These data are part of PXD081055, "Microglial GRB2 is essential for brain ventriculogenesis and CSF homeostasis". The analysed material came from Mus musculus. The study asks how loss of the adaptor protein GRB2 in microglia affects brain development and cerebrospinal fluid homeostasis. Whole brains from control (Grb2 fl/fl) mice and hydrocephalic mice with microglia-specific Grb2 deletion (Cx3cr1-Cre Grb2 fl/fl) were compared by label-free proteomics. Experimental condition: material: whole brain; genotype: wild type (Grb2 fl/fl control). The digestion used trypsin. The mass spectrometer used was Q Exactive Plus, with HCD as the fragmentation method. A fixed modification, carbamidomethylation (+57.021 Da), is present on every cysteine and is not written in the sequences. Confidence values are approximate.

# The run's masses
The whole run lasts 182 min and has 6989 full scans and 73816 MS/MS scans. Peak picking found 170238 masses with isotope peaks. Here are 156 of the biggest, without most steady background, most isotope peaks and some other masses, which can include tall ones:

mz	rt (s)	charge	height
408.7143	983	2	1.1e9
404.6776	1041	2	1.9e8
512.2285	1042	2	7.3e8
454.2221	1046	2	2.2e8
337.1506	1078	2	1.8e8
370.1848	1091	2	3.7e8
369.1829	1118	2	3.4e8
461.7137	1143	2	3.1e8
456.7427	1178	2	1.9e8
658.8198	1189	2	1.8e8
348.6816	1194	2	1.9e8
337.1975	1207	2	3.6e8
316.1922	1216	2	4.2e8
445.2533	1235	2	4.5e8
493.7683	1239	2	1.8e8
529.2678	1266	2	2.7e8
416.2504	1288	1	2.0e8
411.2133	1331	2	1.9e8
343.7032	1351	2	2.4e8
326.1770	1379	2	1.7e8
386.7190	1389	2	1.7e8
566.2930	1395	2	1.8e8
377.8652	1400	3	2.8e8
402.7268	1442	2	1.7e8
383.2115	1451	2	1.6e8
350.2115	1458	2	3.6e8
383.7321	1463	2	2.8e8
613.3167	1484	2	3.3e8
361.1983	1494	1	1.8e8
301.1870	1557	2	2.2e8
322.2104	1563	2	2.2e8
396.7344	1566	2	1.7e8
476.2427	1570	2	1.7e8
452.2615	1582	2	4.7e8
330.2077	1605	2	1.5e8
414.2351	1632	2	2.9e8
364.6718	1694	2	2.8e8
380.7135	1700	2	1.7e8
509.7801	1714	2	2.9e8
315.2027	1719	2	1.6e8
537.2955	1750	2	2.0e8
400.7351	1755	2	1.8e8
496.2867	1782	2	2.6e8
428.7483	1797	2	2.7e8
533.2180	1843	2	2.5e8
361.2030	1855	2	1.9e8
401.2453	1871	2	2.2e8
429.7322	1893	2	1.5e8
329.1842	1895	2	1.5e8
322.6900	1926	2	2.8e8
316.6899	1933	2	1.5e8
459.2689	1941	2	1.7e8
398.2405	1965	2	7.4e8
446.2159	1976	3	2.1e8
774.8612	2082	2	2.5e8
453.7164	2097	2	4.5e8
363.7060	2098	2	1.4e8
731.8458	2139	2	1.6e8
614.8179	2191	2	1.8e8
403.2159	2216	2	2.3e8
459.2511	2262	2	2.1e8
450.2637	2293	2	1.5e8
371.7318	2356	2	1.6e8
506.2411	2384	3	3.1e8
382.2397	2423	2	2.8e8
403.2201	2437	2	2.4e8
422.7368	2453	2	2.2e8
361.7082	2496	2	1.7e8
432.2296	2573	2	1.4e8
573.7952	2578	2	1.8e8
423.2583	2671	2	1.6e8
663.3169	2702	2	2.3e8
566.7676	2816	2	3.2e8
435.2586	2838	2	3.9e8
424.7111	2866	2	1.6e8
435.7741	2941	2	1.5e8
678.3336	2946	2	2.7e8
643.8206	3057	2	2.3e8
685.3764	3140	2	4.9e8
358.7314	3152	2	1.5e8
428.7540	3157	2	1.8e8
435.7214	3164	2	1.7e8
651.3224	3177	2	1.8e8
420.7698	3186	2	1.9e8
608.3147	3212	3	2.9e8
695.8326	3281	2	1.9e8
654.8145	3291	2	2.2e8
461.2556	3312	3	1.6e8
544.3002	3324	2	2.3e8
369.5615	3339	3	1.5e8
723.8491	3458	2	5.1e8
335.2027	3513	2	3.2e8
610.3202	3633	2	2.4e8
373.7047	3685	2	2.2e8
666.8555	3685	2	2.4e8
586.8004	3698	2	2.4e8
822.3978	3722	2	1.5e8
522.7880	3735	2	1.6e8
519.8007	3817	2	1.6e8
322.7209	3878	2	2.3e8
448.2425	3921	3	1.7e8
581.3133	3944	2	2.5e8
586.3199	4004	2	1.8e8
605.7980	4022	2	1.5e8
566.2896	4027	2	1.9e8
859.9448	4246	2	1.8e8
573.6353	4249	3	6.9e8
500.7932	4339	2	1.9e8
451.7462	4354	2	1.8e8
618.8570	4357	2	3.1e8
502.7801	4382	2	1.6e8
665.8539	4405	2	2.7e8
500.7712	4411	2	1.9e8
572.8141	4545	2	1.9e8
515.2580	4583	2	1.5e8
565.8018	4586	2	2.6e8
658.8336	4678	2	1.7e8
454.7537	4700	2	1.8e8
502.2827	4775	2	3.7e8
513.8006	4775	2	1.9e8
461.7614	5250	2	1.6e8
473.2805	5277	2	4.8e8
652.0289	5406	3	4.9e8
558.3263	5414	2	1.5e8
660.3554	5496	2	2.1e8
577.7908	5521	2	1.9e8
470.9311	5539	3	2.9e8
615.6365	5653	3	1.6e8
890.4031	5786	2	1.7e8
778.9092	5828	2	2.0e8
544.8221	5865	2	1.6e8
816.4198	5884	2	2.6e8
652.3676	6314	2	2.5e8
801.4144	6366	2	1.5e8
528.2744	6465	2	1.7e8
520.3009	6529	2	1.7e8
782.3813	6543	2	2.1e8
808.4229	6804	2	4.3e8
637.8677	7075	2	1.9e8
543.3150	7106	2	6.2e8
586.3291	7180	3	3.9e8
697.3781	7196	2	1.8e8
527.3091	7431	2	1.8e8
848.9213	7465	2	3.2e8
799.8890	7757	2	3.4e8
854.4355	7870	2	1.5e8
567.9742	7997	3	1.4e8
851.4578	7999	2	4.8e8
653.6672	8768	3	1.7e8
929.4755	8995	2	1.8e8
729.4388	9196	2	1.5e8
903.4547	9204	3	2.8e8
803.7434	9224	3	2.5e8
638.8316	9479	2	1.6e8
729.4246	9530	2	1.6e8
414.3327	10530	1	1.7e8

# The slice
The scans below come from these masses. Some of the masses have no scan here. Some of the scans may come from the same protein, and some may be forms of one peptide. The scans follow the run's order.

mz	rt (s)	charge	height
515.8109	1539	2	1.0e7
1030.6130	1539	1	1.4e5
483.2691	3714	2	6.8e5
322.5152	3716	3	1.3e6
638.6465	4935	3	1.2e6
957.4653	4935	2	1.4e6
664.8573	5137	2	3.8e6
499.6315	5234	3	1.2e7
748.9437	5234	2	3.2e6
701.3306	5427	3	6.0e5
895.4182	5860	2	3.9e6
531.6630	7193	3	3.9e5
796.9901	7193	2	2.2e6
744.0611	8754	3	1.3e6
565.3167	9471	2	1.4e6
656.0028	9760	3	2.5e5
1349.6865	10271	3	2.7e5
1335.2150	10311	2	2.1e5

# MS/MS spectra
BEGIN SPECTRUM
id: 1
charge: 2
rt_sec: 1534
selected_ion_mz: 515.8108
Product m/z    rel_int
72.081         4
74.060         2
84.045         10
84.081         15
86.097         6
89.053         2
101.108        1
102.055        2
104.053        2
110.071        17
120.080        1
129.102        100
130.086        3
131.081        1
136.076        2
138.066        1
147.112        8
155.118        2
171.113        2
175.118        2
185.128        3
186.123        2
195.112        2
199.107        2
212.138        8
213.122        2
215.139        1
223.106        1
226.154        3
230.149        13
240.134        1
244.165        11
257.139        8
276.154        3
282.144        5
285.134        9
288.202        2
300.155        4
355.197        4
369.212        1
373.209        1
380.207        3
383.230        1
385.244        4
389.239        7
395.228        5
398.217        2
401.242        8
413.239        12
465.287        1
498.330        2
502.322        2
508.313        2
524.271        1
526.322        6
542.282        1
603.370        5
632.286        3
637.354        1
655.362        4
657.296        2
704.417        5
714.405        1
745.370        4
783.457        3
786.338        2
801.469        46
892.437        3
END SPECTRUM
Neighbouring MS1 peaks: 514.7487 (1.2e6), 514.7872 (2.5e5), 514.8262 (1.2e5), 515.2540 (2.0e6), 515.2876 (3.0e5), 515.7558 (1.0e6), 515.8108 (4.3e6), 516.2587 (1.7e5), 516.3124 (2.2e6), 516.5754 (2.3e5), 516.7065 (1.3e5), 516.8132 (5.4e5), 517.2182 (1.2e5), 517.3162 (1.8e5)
Best hit: TKPTTIIEK
Estimated confidence: confident
Marked peaks: y1-H2O = 129.102 | y7 = 801.469 | imm K-NH3 = 84.081 | b2 = 230.149 | internal PTTI = 413.239 | imm E-H2O = 84.045 | y7 2+ = 401.242 | b2-H2O = 212.138 | y1 = 147.112 | y3 = 389.239 | internal PTTII = 526.322 | imm L/I = 86.097 | internal PTT-H2O = 282.144 | y6 = 704.417 | y5 = 603.370 | internal PTT = 300.155 | internal PTTIIE = 655.362 | y1-NH3 = 130.086 | y7-H2O = 783.457 | y2 = 276.154 | y4 = 502.322 | imm E = 102.055 | a1 = 74.060 | b2-NH3 = 213.122 | y8 2+ = 465.287 | imm K = 101.108

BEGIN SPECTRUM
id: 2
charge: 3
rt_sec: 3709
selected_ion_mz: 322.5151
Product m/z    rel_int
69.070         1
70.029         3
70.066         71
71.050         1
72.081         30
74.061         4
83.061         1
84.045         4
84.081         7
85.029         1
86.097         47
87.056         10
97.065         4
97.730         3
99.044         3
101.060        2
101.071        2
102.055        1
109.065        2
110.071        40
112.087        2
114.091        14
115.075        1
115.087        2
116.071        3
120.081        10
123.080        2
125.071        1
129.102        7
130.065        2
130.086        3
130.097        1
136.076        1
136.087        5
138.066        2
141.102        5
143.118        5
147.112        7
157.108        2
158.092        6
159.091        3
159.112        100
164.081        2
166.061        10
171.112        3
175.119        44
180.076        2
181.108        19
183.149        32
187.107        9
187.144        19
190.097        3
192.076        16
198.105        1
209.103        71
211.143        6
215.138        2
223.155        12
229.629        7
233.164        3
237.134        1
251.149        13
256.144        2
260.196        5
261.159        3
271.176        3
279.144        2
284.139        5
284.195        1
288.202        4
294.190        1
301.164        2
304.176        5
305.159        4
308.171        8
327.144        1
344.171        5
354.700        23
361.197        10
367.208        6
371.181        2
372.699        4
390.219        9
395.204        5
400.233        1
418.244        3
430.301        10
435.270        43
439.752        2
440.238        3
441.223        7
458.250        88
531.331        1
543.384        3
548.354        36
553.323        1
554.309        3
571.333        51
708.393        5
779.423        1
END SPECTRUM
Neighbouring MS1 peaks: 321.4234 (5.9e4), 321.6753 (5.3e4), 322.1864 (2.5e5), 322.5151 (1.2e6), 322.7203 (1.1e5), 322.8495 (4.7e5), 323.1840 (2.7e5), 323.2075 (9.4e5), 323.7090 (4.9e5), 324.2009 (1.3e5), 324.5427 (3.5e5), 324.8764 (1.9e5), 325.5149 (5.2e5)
Best hit: SVAHLPWR
Estimated confidence: confident
Marked peaks: a2 = 159.112 | y3 = 458.250 | internal AH = 209.103 | imm P = 70.066 | y4 = 571.333 | imm L/I = 86.097 | y1 = 175.119 | imm H = 110.071 | internal LP-CO = 183.149 | imm V = 72.081 | y5 2+ = 354.700 | internal AH-CO = 181.108 | internal HL = 251.149 | internal HL-CO = 223.155 | y2 = 361.197 | y6 2+ = 390.219 | b2 = 187.107 | internal VAH = 308.171 | y3 2+ = 229.629 | y3-NH3 = 441.223 | a4 = 367.208 | y1-NH3 = 158.092 | internal LP = 211.143 | internal PW = 284.139 | b4 = 395.204 | y2-NH3 = 344.171 | internal VA-CO = 143.118 | y5 = 708.393 | y4-NH3 = 554.309 | imm W = 159.091 | internal VA = 171.112 | y3-H2O = 440.238 | internal PW-CO = 256.144 | imm R-NH3 = 112.087 | y7 2+ = 439.752 | y1-H2O = 157.108 | y6 = 779.423 | b4 2+ = 198.105 | y4-H2O = 553.323

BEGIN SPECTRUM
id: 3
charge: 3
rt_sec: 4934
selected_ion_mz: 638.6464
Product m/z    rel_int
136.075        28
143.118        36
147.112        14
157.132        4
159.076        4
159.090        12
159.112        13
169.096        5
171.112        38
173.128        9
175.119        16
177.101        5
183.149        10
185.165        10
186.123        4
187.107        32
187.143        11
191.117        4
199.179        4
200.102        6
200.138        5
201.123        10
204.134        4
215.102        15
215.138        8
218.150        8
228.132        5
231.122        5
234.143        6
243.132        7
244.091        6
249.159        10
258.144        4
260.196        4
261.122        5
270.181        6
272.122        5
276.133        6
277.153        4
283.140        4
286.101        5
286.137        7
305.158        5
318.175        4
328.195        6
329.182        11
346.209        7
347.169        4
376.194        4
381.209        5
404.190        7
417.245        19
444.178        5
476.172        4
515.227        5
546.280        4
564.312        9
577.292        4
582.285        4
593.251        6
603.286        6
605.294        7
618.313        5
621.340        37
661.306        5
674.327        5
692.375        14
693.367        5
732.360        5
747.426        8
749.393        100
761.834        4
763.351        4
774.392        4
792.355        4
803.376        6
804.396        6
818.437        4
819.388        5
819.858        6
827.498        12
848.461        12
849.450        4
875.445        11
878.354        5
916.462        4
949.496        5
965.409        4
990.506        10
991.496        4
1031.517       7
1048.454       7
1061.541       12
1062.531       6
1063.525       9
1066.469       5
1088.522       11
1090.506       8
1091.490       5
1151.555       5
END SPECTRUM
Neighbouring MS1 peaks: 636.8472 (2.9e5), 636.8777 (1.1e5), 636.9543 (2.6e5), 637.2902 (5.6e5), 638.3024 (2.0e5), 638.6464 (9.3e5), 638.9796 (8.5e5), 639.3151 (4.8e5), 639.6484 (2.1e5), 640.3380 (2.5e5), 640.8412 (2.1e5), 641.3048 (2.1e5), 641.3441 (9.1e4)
Best hit: AVVN(+0.98)GYSASDTVGAGFAQAK
Estimated confidence: probable
Marked peaks: y8 = 749.393 | b2 = 171.112 | y6 = 621.340 | a2 = 143.118 | internal VN(+0.98)-CO = 187.107 | imm Y = 136.075 | y4 = 417.245 | internal VN(+0.98) = 215.102 | y1 = 147.112 | y7 = 692.375 | y9 = 848.461 | y3-NH3 = 329.182 | y2-NH3 = 201.123 | y5 = 564.312 | y2 = 218.150 | b11-H2O = 1048.454 | b6 = 605.294 | y3 = 346.209 | internal GFAQ = 404.190 | y13-NH3 2+ = 603.286 | b3 = 270.181 | internal AQ = 200.102 | internal AGF = 276.133 | y3-H2O = 328.195 | internal VGA = 228.132 | y2-H2O = 200.138 | y12 = 1151.555 | internal VN(+0.98)G = 272.122 | y8-NH3 = 732.360 | b11 = 1066.469 | internal SA = 159.076 | internal FAQ = 347.169 | b10 = 965.409 | b8 = 763.351 | internal TVG = 258.144

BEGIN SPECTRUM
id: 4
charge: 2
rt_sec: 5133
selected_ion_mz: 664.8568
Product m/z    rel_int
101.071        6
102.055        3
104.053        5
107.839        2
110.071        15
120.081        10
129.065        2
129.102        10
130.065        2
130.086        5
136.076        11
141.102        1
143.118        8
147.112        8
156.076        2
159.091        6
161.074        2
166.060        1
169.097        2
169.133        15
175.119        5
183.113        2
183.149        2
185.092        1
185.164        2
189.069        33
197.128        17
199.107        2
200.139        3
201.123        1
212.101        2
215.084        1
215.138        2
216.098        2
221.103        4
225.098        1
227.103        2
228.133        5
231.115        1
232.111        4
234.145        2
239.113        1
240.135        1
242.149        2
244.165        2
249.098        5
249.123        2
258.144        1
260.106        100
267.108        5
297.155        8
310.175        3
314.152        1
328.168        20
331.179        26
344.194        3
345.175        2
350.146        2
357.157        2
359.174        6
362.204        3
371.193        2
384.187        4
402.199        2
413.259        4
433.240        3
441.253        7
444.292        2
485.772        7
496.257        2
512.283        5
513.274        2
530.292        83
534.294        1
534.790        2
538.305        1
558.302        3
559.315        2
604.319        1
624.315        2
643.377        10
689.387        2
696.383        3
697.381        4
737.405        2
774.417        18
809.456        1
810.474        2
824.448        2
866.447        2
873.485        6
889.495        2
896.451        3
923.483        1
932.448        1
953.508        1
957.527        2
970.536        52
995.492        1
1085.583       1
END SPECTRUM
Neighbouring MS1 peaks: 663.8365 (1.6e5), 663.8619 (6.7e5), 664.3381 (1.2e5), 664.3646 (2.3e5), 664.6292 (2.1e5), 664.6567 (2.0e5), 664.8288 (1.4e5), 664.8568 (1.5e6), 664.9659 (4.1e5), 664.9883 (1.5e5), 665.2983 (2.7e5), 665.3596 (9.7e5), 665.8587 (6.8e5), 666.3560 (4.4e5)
Best hit: MGAVPVMIPAQSK
Estimated confidence: confident
Marked peaks: b3 = 260.106 | y5 = 530.292 | y9 = 970.536 | b2 = 189.069 | a4 = 331.179 | internal PVM = 328.168 | y7 = 774.417 | internal VP = 197.128 | internal VP-CO = 169.133 | y6 = 643.377 | y1-H2O = 129.102 | internal PAQ = 297.155 | y1 = 147.112 | internal PVMI = 441.253 | y9 2+ = 485.772 | b4 = 359.174 | y8 = 873.485 | imm Q = 101.071 | internal GAV = 228.133 | imm M = 104.053 | y1-NH3 = 130.086 | y5-H2O = 512.283 | internal PAQS = 384.187 | a3 = 232.111 | y4 = 433.240 | y3 = 362.204 | y3-H2O = 344.194 | y2 = 234.145 | internal PA = 169.097 | internal GA = 129.065 | internal QS = 216.098 | y3-NH3 = 345.175 | a2 = 161.074 | internal VM = 231.115 | internal PA-CO = 141.102 | y9-NH3 = 953.508 | internal PVMIP = 538.305

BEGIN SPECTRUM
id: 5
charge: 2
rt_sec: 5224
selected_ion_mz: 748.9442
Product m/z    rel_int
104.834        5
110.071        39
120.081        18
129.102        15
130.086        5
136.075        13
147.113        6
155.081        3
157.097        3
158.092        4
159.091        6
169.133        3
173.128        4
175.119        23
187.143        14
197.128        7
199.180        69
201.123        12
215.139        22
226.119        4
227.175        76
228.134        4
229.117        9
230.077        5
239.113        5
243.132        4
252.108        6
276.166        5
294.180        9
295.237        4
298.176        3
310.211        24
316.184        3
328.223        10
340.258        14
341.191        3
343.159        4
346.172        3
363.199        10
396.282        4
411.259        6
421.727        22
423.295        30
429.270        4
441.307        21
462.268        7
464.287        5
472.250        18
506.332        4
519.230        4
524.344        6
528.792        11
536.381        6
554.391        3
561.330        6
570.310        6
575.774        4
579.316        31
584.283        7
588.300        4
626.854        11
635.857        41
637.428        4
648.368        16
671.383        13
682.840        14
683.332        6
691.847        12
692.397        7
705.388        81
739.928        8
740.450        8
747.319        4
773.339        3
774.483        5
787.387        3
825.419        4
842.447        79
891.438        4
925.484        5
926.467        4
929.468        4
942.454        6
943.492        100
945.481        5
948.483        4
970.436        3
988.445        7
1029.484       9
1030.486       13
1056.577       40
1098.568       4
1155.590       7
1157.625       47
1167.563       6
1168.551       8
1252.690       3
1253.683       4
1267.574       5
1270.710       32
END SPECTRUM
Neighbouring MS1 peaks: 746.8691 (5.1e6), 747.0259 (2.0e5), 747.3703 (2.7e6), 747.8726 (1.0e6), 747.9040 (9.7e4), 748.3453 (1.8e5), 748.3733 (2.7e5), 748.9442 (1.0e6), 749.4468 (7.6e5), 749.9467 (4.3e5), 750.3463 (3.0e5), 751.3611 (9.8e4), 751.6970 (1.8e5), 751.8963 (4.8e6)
Best hit: LILTLTHGSVVSTR
Estimated confidence: confident
Marked peaks: y9 = 943.492 | y7 = 705.388 | y8 = 842.447 | b2 = 227.175 | a2 = 199.180 | y11 = 1157.625 | y12 2+ = 635.857 | y10 = 1056.577 | imm H = 110.071 | y12 = 1270.710 | y11 2+ = 579.316 | b4-H2O = 423.295 | internal ILT-H2O = 310.211 | y1 = 175.119 | y8 2+ = 421.727 | internal LT = 215.139 | b4 = 441.307 | y9 2+ = 472.250 | y6 = 648.368 | internal LT-CO = 187.143 | b3 = 340.258 | y12-H2O 2+ = 626.854 | y10 2+ = 528.792 | internal ILT = 328.223 | y3 = 363.199 | y4 = 462.268 | y13 2+ = 692.397 | internal LT-H2O = 197.128 | y11-H2O 2+ = 570.310 | b5-H2O = 536.381 | y5 = 561.330 | y9-H2O = 925.484 | internal TH = 239.113 | y2 = 276.166 | b7-H2O = 774.483 | y12-NH3 = 1253.683 | y1-NH3 = 158.092 | y9-NH3 = 926.467 | internal LTLT = 429.270 | b6-H2O = 637.428 | y8-NH3 = 825.419 | internal TLT = 316.184 | internal TLT-H2O = 298.176 | b5 = 554.391 | y12-H2O = 1252.690 | y3-NH3 = 346.172

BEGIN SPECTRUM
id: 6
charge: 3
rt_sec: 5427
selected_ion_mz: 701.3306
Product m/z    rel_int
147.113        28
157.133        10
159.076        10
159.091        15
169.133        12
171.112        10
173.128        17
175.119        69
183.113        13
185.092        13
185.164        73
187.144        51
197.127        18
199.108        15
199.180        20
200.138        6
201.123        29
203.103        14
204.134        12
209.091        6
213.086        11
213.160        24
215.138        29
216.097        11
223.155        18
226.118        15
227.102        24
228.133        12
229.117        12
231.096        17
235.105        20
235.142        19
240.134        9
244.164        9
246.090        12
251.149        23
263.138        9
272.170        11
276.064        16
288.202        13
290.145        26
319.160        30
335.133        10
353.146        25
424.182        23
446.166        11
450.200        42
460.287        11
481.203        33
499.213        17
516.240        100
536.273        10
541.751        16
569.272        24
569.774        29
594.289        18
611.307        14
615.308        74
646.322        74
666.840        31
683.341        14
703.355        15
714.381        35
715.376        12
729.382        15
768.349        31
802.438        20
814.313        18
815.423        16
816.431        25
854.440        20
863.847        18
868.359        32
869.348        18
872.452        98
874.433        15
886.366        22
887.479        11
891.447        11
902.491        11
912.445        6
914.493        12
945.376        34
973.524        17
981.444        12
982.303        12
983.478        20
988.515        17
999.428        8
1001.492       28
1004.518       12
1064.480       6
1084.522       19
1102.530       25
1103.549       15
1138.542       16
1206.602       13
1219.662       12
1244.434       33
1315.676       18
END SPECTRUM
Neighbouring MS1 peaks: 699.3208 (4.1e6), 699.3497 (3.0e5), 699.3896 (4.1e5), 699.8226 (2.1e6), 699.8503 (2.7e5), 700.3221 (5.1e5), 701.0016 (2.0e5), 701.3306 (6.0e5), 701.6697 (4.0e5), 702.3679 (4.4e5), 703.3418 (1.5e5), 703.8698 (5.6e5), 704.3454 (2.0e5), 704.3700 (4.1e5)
Best hit: QPSGAGLCDITEGTVVPEDR via the M+1 peak
Estimated confidence: probable
Marked peaks: y4 = 516.240 | y8 = 872.452 | y5 = 615.308 | y1 = 175.119 | y6 = 714.381 | b6-NH3 = 481.203 | b9-H2O = 868.359 | y9 = 1001.492 | y2 = 290.145 | y7 iso1 = 816.431 | y10 = 1102.530 | b4-NH3 = 353.146 | b5-NH3 = 424.182 | b9 = 886.366 | y9-H2O = 983.478 | y8-H2O = 854.440 | y10-H2O = 1084.522 | b7-NH3 = 594.289 | b9-NH3 = 869.348 | y4-NH3 = 499.213 | y7 = 815.423 | b2 = 226.118 | b7 = 611.307 | b10-H2O = 981.444 | internal SGA = 216.097 | internal GLCD = 446.166 | b2-NH3 = 209.091

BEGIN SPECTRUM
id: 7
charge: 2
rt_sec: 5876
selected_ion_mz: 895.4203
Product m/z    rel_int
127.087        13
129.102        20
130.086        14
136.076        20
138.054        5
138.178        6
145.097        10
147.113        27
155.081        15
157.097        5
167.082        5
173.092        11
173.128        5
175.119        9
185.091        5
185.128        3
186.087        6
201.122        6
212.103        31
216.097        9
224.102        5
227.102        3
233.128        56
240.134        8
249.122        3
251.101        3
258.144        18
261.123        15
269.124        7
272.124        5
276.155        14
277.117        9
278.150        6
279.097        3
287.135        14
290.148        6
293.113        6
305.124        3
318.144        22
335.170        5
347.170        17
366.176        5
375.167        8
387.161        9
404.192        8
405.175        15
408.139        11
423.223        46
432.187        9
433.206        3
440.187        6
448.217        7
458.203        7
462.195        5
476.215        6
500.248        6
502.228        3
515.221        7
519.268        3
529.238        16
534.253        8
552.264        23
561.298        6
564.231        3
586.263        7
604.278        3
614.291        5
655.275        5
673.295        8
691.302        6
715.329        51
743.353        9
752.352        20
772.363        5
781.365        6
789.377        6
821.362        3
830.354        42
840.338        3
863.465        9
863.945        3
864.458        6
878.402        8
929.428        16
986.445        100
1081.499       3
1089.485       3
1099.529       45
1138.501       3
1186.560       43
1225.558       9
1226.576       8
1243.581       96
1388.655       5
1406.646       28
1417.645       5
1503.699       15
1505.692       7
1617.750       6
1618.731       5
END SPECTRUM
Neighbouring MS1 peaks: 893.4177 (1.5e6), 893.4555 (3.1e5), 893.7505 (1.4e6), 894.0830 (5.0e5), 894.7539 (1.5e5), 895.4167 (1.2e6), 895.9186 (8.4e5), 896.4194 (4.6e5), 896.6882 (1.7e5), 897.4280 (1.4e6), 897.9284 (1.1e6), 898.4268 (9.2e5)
Best hit: ATGGPYGSLGVDYEFEK
Estimated confidence: confident
Marked peaks: y8 = 986.445 | y11 = 1243.581 | internal PY-CO = 233.128 | y5 = 715.329 | y3 = 423.223 | y9 = 1099.529 | y10 = 1186.560 | y6 = 830.354 | b3-H2O = 212.103 | y12 = 1406.646 | y1 = 147.113 | y4 = 552.264 | internal GPY = 318.144 | y13 2+ = 752.352 | y1-H2O = 129.102 | imm Y = 136.076 | y2-H2O = 258.144 | b6-H2O = 529.238 | y7 = 929.428 | b2-H2O = 155.081 | internal PYGS = 405.175 | y13 = 1503.699 | internal PY = 261.123 | y1-NH3 = 130.086 | b4 = 287.135 | y2 = 276.155 | b2 = 173.092 | internal DYE = 408.139 | a2 = 145.097 | internal TGG = 216.097 | y13-H2O 2+ = 743.353 | internal EF = 277.117 | internal GGPY = 375.167 | b8-H2O = 673.295 | y4-H2O = 534.253 | b7-H2O = 586.263 | b4-H2O = 269.124 | y15 = 1617.750 | internal YE = 293.113 | b8 = 691.302 | internal SL = 201.122 | internal GV = 157.097 | internal SL-CO = 173.128 | b5-H2O = 366.176 | internal GVD = 272.124 | internal DY = 279.097 | b7 = 604.278 | internal EF-CO = 249.122 | internal DY-CO = 251.101

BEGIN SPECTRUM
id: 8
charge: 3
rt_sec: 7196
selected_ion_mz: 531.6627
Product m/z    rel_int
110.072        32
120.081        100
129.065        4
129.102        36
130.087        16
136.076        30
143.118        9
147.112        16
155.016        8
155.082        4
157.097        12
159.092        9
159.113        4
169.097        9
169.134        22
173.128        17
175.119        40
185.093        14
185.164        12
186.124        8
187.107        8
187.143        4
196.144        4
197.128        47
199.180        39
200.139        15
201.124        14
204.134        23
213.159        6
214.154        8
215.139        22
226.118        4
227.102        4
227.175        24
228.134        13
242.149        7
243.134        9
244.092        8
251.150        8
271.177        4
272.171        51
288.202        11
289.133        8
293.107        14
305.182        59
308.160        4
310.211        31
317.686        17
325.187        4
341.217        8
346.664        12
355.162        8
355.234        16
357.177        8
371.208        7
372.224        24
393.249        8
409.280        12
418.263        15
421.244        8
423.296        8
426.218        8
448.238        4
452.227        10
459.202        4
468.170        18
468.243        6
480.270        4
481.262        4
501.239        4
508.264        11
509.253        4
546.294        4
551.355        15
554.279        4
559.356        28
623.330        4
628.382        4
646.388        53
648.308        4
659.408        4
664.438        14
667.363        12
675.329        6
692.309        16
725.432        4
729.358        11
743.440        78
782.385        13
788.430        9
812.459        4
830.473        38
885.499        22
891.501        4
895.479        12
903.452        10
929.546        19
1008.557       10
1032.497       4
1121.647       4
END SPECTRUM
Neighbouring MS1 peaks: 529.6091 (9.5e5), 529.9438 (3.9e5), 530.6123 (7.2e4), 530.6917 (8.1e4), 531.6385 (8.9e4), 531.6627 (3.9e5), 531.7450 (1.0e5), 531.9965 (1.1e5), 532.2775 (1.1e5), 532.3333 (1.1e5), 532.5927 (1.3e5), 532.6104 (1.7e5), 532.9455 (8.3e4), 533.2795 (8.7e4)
Best hit: LLQPVIVSPSGTILR
Estimated confidence: confident
Marked peaks: y7 = 743.440 | y6 = 646.388 | y1 = 175.119 | a2 = 199.180 | y8 = 830.473 | internal PVI = 310.211 | y5 = 559.356 | y7 2+ = 372.224 | b2 = 227.175 | y9 = 929.546 | b3 = 355.234 | b5 = 551.355 | b6 = 664.438 | internal PVIV = 409.280 | y2 = 288.202 | internal QPV = 325.187 | y7-H2O = 725.432 | y2-NH3 = 271.177 | y8-H2O = 812.459 | y6-H2O = 628.382

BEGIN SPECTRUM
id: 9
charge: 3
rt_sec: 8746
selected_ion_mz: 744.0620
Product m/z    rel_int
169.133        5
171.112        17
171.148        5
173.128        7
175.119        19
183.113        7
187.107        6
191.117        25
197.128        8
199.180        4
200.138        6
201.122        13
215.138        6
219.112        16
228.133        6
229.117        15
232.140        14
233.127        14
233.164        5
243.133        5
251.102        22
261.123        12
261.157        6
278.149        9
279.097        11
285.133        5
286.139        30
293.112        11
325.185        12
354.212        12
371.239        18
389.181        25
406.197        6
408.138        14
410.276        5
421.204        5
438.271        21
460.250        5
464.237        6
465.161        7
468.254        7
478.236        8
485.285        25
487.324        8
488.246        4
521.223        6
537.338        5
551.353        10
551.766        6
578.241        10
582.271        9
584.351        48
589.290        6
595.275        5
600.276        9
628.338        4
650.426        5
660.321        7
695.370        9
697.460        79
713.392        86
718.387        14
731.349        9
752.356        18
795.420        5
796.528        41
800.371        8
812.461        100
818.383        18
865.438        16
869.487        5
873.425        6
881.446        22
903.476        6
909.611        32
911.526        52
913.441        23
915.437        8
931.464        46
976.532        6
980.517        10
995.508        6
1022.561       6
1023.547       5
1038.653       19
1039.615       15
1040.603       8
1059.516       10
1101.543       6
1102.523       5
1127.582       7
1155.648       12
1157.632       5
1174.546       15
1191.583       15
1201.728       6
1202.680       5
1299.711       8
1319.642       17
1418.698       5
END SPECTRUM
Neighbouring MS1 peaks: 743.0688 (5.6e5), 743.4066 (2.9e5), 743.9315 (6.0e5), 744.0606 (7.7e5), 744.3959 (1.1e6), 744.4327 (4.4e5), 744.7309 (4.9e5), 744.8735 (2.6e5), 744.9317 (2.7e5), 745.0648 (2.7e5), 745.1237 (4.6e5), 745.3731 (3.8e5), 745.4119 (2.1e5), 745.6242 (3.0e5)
Best hit: AFLDFHSLPYQVVEVNPVR
Estimated confidence: confident
Marked peaks: y7 = 812.461 | y6 = 713.392 | y8 = 911.526 | y5 = 584.351 | b8 = 931.464 | y4 = 485.285 | a2 = 191.117 | internal PYQ = 389.181 | y1 = 175.119 | b7 = 818.383 | y3 = 371.239 | b11 = 1319.642 | b2 = 219.112 | b10 = 1191.583 | internal LD = 229.117 | internal PY-CO = 233.127 | internal SL = 201.122 | y3-NH3 = 354.212 | internal PY = 261.123 | b6 = 731.349 | internal PV = 197.128 | y11 = 1299.711 | b7-H2O = 800.371 | y4-NH3 = 468.254 | b11 2+ = 660.321 | internal SL-CO = 173.128 | internal SL-H2O = 183.113 | y9-NH3 = 1022.561 | internal FL = 261.157 | a8 = 903.476 | internal QV = 228.133 | internal QV-CO = 200.138 | internal FH = 285.133 | internal PV-CO = 169.133 | internal FL-CO = 233.164 | b12 = 1418.698 | internal PYQV = 488.246
Likely interfering peptide: VDDKVNFHFILFNNVDGHLYELDGR [z=4] - y2 = 232.140 | y4 = 460.250 | y5 = 589.290 | y6 = 752.356 | y7 = 865.438 | y9 = 1059.516 | b9 = 1102.523 | y10 = 1174.546

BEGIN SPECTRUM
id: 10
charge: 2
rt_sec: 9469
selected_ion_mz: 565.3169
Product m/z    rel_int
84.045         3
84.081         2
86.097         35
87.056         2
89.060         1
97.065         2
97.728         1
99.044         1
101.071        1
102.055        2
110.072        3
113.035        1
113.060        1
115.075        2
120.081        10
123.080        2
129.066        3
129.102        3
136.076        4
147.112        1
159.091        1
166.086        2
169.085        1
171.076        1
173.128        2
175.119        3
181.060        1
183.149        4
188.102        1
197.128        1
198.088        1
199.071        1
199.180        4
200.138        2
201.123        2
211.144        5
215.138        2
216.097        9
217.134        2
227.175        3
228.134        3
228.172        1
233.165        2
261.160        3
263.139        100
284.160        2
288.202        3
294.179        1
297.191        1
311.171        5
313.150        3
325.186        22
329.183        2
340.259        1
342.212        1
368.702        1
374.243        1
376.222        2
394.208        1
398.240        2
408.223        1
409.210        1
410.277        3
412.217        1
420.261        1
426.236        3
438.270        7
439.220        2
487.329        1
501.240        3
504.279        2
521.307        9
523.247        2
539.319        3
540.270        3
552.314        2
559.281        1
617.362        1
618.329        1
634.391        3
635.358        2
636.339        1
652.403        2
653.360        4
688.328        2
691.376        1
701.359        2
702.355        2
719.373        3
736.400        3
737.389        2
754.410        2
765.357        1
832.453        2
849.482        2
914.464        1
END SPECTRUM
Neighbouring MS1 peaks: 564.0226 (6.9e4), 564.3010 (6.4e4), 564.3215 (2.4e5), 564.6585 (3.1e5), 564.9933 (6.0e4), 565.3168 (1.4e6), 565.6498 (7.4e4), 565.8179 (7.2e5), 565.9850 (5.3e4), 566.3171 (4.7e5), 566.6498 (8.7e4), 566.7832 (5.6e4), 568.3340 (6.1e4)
Best hit: TNPLNITLPF
Estimated confidence: confident
Marked peaks: y2 = 263.139 | imm L/I = 86.097 | internal NPL = 325.186 | imm F = 120.081 | b2 = 216.097 | internal PLNI = 438.270 | internal PL = 211.144 | internal NIT-H2O = 311.171 | internal PL-CO = 183.149 | b6 = 653.360 | internal LN = 228.134 | b7-H2O = 736.400 | b4 = 426.236 | internal PLNIT = 539.319 | b3 = 313.150 | imm N = 87.056 | y3 = 376.222 | b8-H2O = 849.482 | a4 = 398.240 | b5-NH3 = 523.247 | internal IT = 215.138 | y1 = 166.086 | internal NIT = 329.183 | internal LN-CO = 200.138 | b7 = 754.410 | internal PLNITL = 652.403 | b4-H2O = 408.223 | b6-NH3 = 636.339 | internal IT-H2O = 197.128 | b2-NH3 = 199.071 | b4-NH3 = 409.210 | a2 = 188.102 | b2-H2O = 198.088

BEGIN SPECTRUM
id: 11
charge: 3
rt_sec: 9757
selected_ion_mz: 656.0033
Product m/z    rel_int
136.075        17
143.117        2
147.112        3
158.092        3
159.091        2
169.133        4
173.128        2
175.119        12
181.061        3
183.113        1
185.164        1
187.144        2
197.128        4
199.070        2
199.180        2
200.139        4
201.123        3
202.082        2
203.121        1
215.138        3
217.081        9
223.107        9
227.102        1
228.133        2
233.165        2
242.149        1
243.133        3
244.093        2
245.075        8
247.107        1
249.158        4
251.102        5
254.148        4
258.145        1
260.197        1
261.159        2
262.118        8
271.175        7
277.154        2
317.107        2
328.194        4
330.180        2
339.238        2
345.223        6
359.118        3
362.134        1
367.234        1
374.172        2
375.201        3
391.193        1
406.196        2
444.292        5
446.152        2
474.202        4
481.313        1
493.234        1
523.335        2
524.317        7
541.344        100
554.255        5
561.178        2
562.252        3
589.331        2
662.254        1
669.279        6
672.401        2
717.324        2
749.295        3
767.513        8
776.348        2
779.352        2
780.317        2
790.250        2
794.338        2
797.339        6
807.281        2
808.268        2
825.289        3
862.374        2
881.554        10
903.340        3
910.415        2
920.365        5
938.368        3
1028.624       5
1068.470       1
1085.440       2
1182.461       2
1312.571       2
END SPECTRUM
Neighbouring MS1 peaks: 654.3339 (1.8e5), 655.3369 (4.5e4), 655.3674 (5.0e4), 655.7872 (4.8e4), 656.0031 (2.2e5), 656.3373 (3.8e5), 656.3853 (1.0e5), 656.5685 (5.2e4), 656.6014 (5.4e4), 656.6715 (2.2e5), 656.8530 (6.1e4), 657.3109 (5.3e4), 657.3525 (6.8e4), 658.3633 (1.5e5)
Best hit: DENSDYTLFNLIPVGLR
Estimated confidence: confident
Marked peaks: y5 = 541.344 | imm Y = 136.075 | y1 = 175.119 | y8 = 881.554 | a2 = 217.081 | internal FN = 262.118 | b2 = 245.075 | y7 = 767.513 | y5 2+ = 271.175 | y5-NH3 = 524.317 | y3 = 345.223 | y4 = 444.292 | y9 = 1028.624 | b8-H2O = 920.365 | internal PV-CO = 169.133 | internal PV = 197.128 | internal PVG = 254.148 | internal NL-CO = 200.139 | y3-NH3 = 328.194 | internal LFN = 375.201 | internal TL = 215.138 | b8 = 938.368 | y1-NH3 = 158.092 | b3 = 359.118 | b7 = 825.289 | b5 = 561.178 | internal NS = 202.082 | internal LF-CO = 233.165 | internal NL = 228.133 | b10-NH3 = 1182.461 | b9 = 1085.440 | internal NSD = 317.107 | b7-H2O = 807.281 | b4 = 446.152 | b11 = 1312.571 | internal EN = 244.093 | internal LF = 261.159 | internal TL-CO = 187.144 | b7-NH3 = 808.268 | internal IPVG = 367.234

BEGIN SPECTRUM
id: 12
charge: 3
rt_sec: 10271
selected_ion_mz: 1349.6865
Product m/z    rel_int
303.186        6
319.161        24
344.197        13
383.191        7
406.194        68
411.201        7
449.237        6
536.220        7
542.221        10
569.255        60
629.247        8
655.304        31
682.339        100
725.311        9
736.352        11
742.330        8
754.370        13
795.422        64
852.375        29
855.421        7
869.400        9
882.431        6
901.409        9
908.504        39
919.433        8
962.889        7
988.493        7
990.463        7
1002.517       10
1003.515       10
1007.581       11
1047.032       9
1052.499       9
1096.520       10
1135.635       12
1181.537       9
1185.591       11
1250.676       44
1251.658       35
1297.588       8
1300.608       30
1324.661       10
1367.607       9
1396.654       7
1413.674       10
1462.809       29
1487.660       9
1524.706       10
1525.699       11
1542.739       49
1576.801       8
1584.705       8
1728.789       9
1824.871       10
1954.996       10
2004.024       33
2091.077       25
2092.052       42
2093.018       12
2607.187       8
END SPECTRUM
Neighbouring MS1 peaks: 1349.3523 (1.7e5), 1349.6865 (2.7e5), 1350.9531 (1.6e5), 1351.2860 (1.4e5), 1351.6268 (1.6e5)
Best hit: FTLSPEDQGPLDIEWLISPSDNQIVDQVIILYSGDK via the M+2 peak
Estimated confidence: confident
Marked peaks: y6 = 682.339 | y4 = 406.194 | y7 = 795.422 | y5 = 569.255 | b14 = 1542.739 | y11 = 1250.676 | y8 = 908.504 | y18 = 2004.024 | internal PSDNQI = 655.304 | b12 = 1300.608 | y13 = 1462.809 | y19 = 2091.077 | y3 = 319.161 | b3-H2O = 344.197 | y10 = 1135.635 | b14-NH3 = 1525.699 | y9 = 1007.581 | b11 = 1185.591 | b13 = 1413.674 | b17 = 1954.996 | b16-NH3 = 1824.871 | y18 2+ = 1002.517 | internal PSDNQ = 542.221 | b14-H2O = 1524.706 | b8-NH3 = 901.409 | b15 = 1728.789 | b13-NH3 = 1396.654 | internal GPLD = 383.191 | b4 = 449.237

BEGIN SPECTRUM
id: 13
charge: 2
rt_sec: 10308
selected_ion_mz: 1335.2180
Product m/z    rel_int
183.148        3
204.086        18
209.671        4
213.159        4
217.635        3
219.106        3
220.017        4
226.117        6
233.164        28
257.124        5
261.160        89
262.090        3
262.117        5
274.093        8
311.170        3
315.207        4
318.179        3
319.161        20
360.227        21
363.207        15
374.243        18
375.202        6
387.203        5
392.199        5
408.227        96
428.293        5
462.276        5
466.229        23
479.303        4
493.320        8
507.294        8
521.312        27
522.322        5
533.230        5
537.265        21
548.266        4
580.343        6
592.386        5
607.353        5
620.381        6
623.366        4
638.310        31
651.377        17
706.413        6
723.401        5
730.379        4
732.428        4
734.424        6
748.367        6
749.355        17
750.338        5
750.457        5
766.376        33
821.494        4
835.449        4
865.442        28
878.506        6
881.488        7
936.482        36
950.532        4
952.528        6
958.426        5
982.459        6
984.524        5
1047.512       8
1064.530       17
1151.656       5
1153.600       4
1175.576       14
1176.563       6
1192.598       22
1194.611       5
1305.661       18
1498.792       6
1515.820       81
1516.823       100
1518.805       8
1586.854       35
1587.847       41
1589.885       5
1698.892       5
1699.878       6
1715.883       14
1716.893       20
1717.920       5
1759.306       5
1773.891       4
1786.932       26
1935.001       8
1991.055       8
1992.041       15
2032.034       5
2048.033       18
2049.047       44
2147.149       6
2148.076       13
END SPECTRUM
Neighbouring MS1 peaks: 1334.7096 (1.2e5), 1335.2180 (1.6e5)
Best hit: FLFLVGGFAEAPLLQQAVQTAFGDK via the M+2 peak
Estimated confidence: confident
Marked peaks: y14 iso1 = 1516.823 | b3 = 408.227 | b2 = 261.160 | y14 = 1515.820 | y20 iso1 = 2049.047 | y15 iso1 = 1587.847 | y9 = 936.482 | y15 = 1586.854 | y7 = 766.376 | y6 = 638.310 | a2 = 233.164 | y8 = 865.442 | b4 = 521.312 | y17 = 1786.932 | y4 = 466.229 | y11 = 1192.598 | y5 = 537.265 | internal FLV = 360.227 | y3 = 319.161 | y16 iso1 = 1716.893 | y20 = 2048.033 | y12 = 1305.661 | internal LFL = 374.243 | y10 = 1064.530 | y7-NH3 = 749.355 | y16 = 1715.883 | y11-NH3 = 1175.576 | y10-NH3 = 1047.512 | a4 = 493.320 | b8 = 881.488 | y7-H2O = 748.367 | b7 = 734.424 | internal PLLQQ = 580.343 | b9 = 952.528 | y14-NH3 = 1498.792 | b5 = 620.381 | internal GGF = 262.117 | y16-NH3 = 1698.892 | a5 = 592.386 | internal QQ = 257.124 | internal LV = 213.159

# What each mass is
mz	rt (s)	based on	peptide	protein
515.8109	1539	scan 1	TKPTTIIEK	Fabp3
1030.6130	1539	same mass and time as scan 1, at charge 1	TKPTTIIEK	Fabp3
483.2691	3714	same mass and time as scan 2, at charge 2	SVAHLPWR	Clptm1
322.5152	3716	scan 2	SVAHLPWR	Clptm1
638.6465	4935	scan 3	AVVN(+0.98)GYSASDTVGAGFAQAK	Hspa12a
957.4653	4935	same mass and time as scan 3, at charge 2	AVVN(+0.98)GYSASDTVGAGFAQAK	Hspa12a
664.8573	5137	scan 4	MGAVPVMIPAQSK	Cxadr
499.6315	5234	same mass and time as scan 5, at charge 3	LILTLTHGSVVSTR	Fabp3
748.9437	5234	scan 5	LILTLTHGSVVSTR	Fabp3
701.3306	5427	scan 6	QPSGAGLCDITEGTVVPEDR via the M+1 peak	Stxbp5
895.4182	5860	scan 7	ATGGPYGSLGVDYEFEK	Hspa12a
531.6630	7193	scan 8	LLQPVIVSPSGTILR	Stxbp5
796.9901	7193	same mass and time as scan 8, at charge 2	LLQPVIVSPSGTILR	Stxbp5
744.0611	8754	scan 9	AFLDFHSLPYQVVEVNPVR	Ptges2
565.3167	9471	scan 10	TNPLNITLPF	Hspa12a
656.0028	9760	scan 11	DENSDYTLFNLIPVGLR	Fgf12
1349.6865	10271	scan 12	FTLSPEDQGPLDIEWLISPSDNQIVDQVIILYSGDK via the M+2 peak	Cxadr
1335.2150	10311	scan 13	FLFLVGGFAEAPLLQQAVQTAFGDK via the M+2 peak	Hspa12a

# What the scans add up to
- Scans 1 and 5: 2 peptides of Fatty acid-binding protein, heart (Fabp3, P11404). These scans cover residues 37-45 and 114-127 of its 133 residues.
- Scans 3, 7, 10 and 13: 4 peptides of Heat shock 70 kDa protein 12A (Hspa12a, Q8K0U4). These scans cover residues 261-280, 341-357, 398-407 and 477-501 of its 675 residues.
- Scans 4 and 12: 2 peptides of Coxsackievirus and adenovirus receptor homolog (Cxadr, P97792). These scans cover residues 43-78 and 348-360 of its 365 residues.
- Scans 6 and 8: 2 peptides of Syntaxin-binding protein 5 (Stxbp5, Q8K400). These scans cover residues 691-710 and 840-854 of its 1152 residues.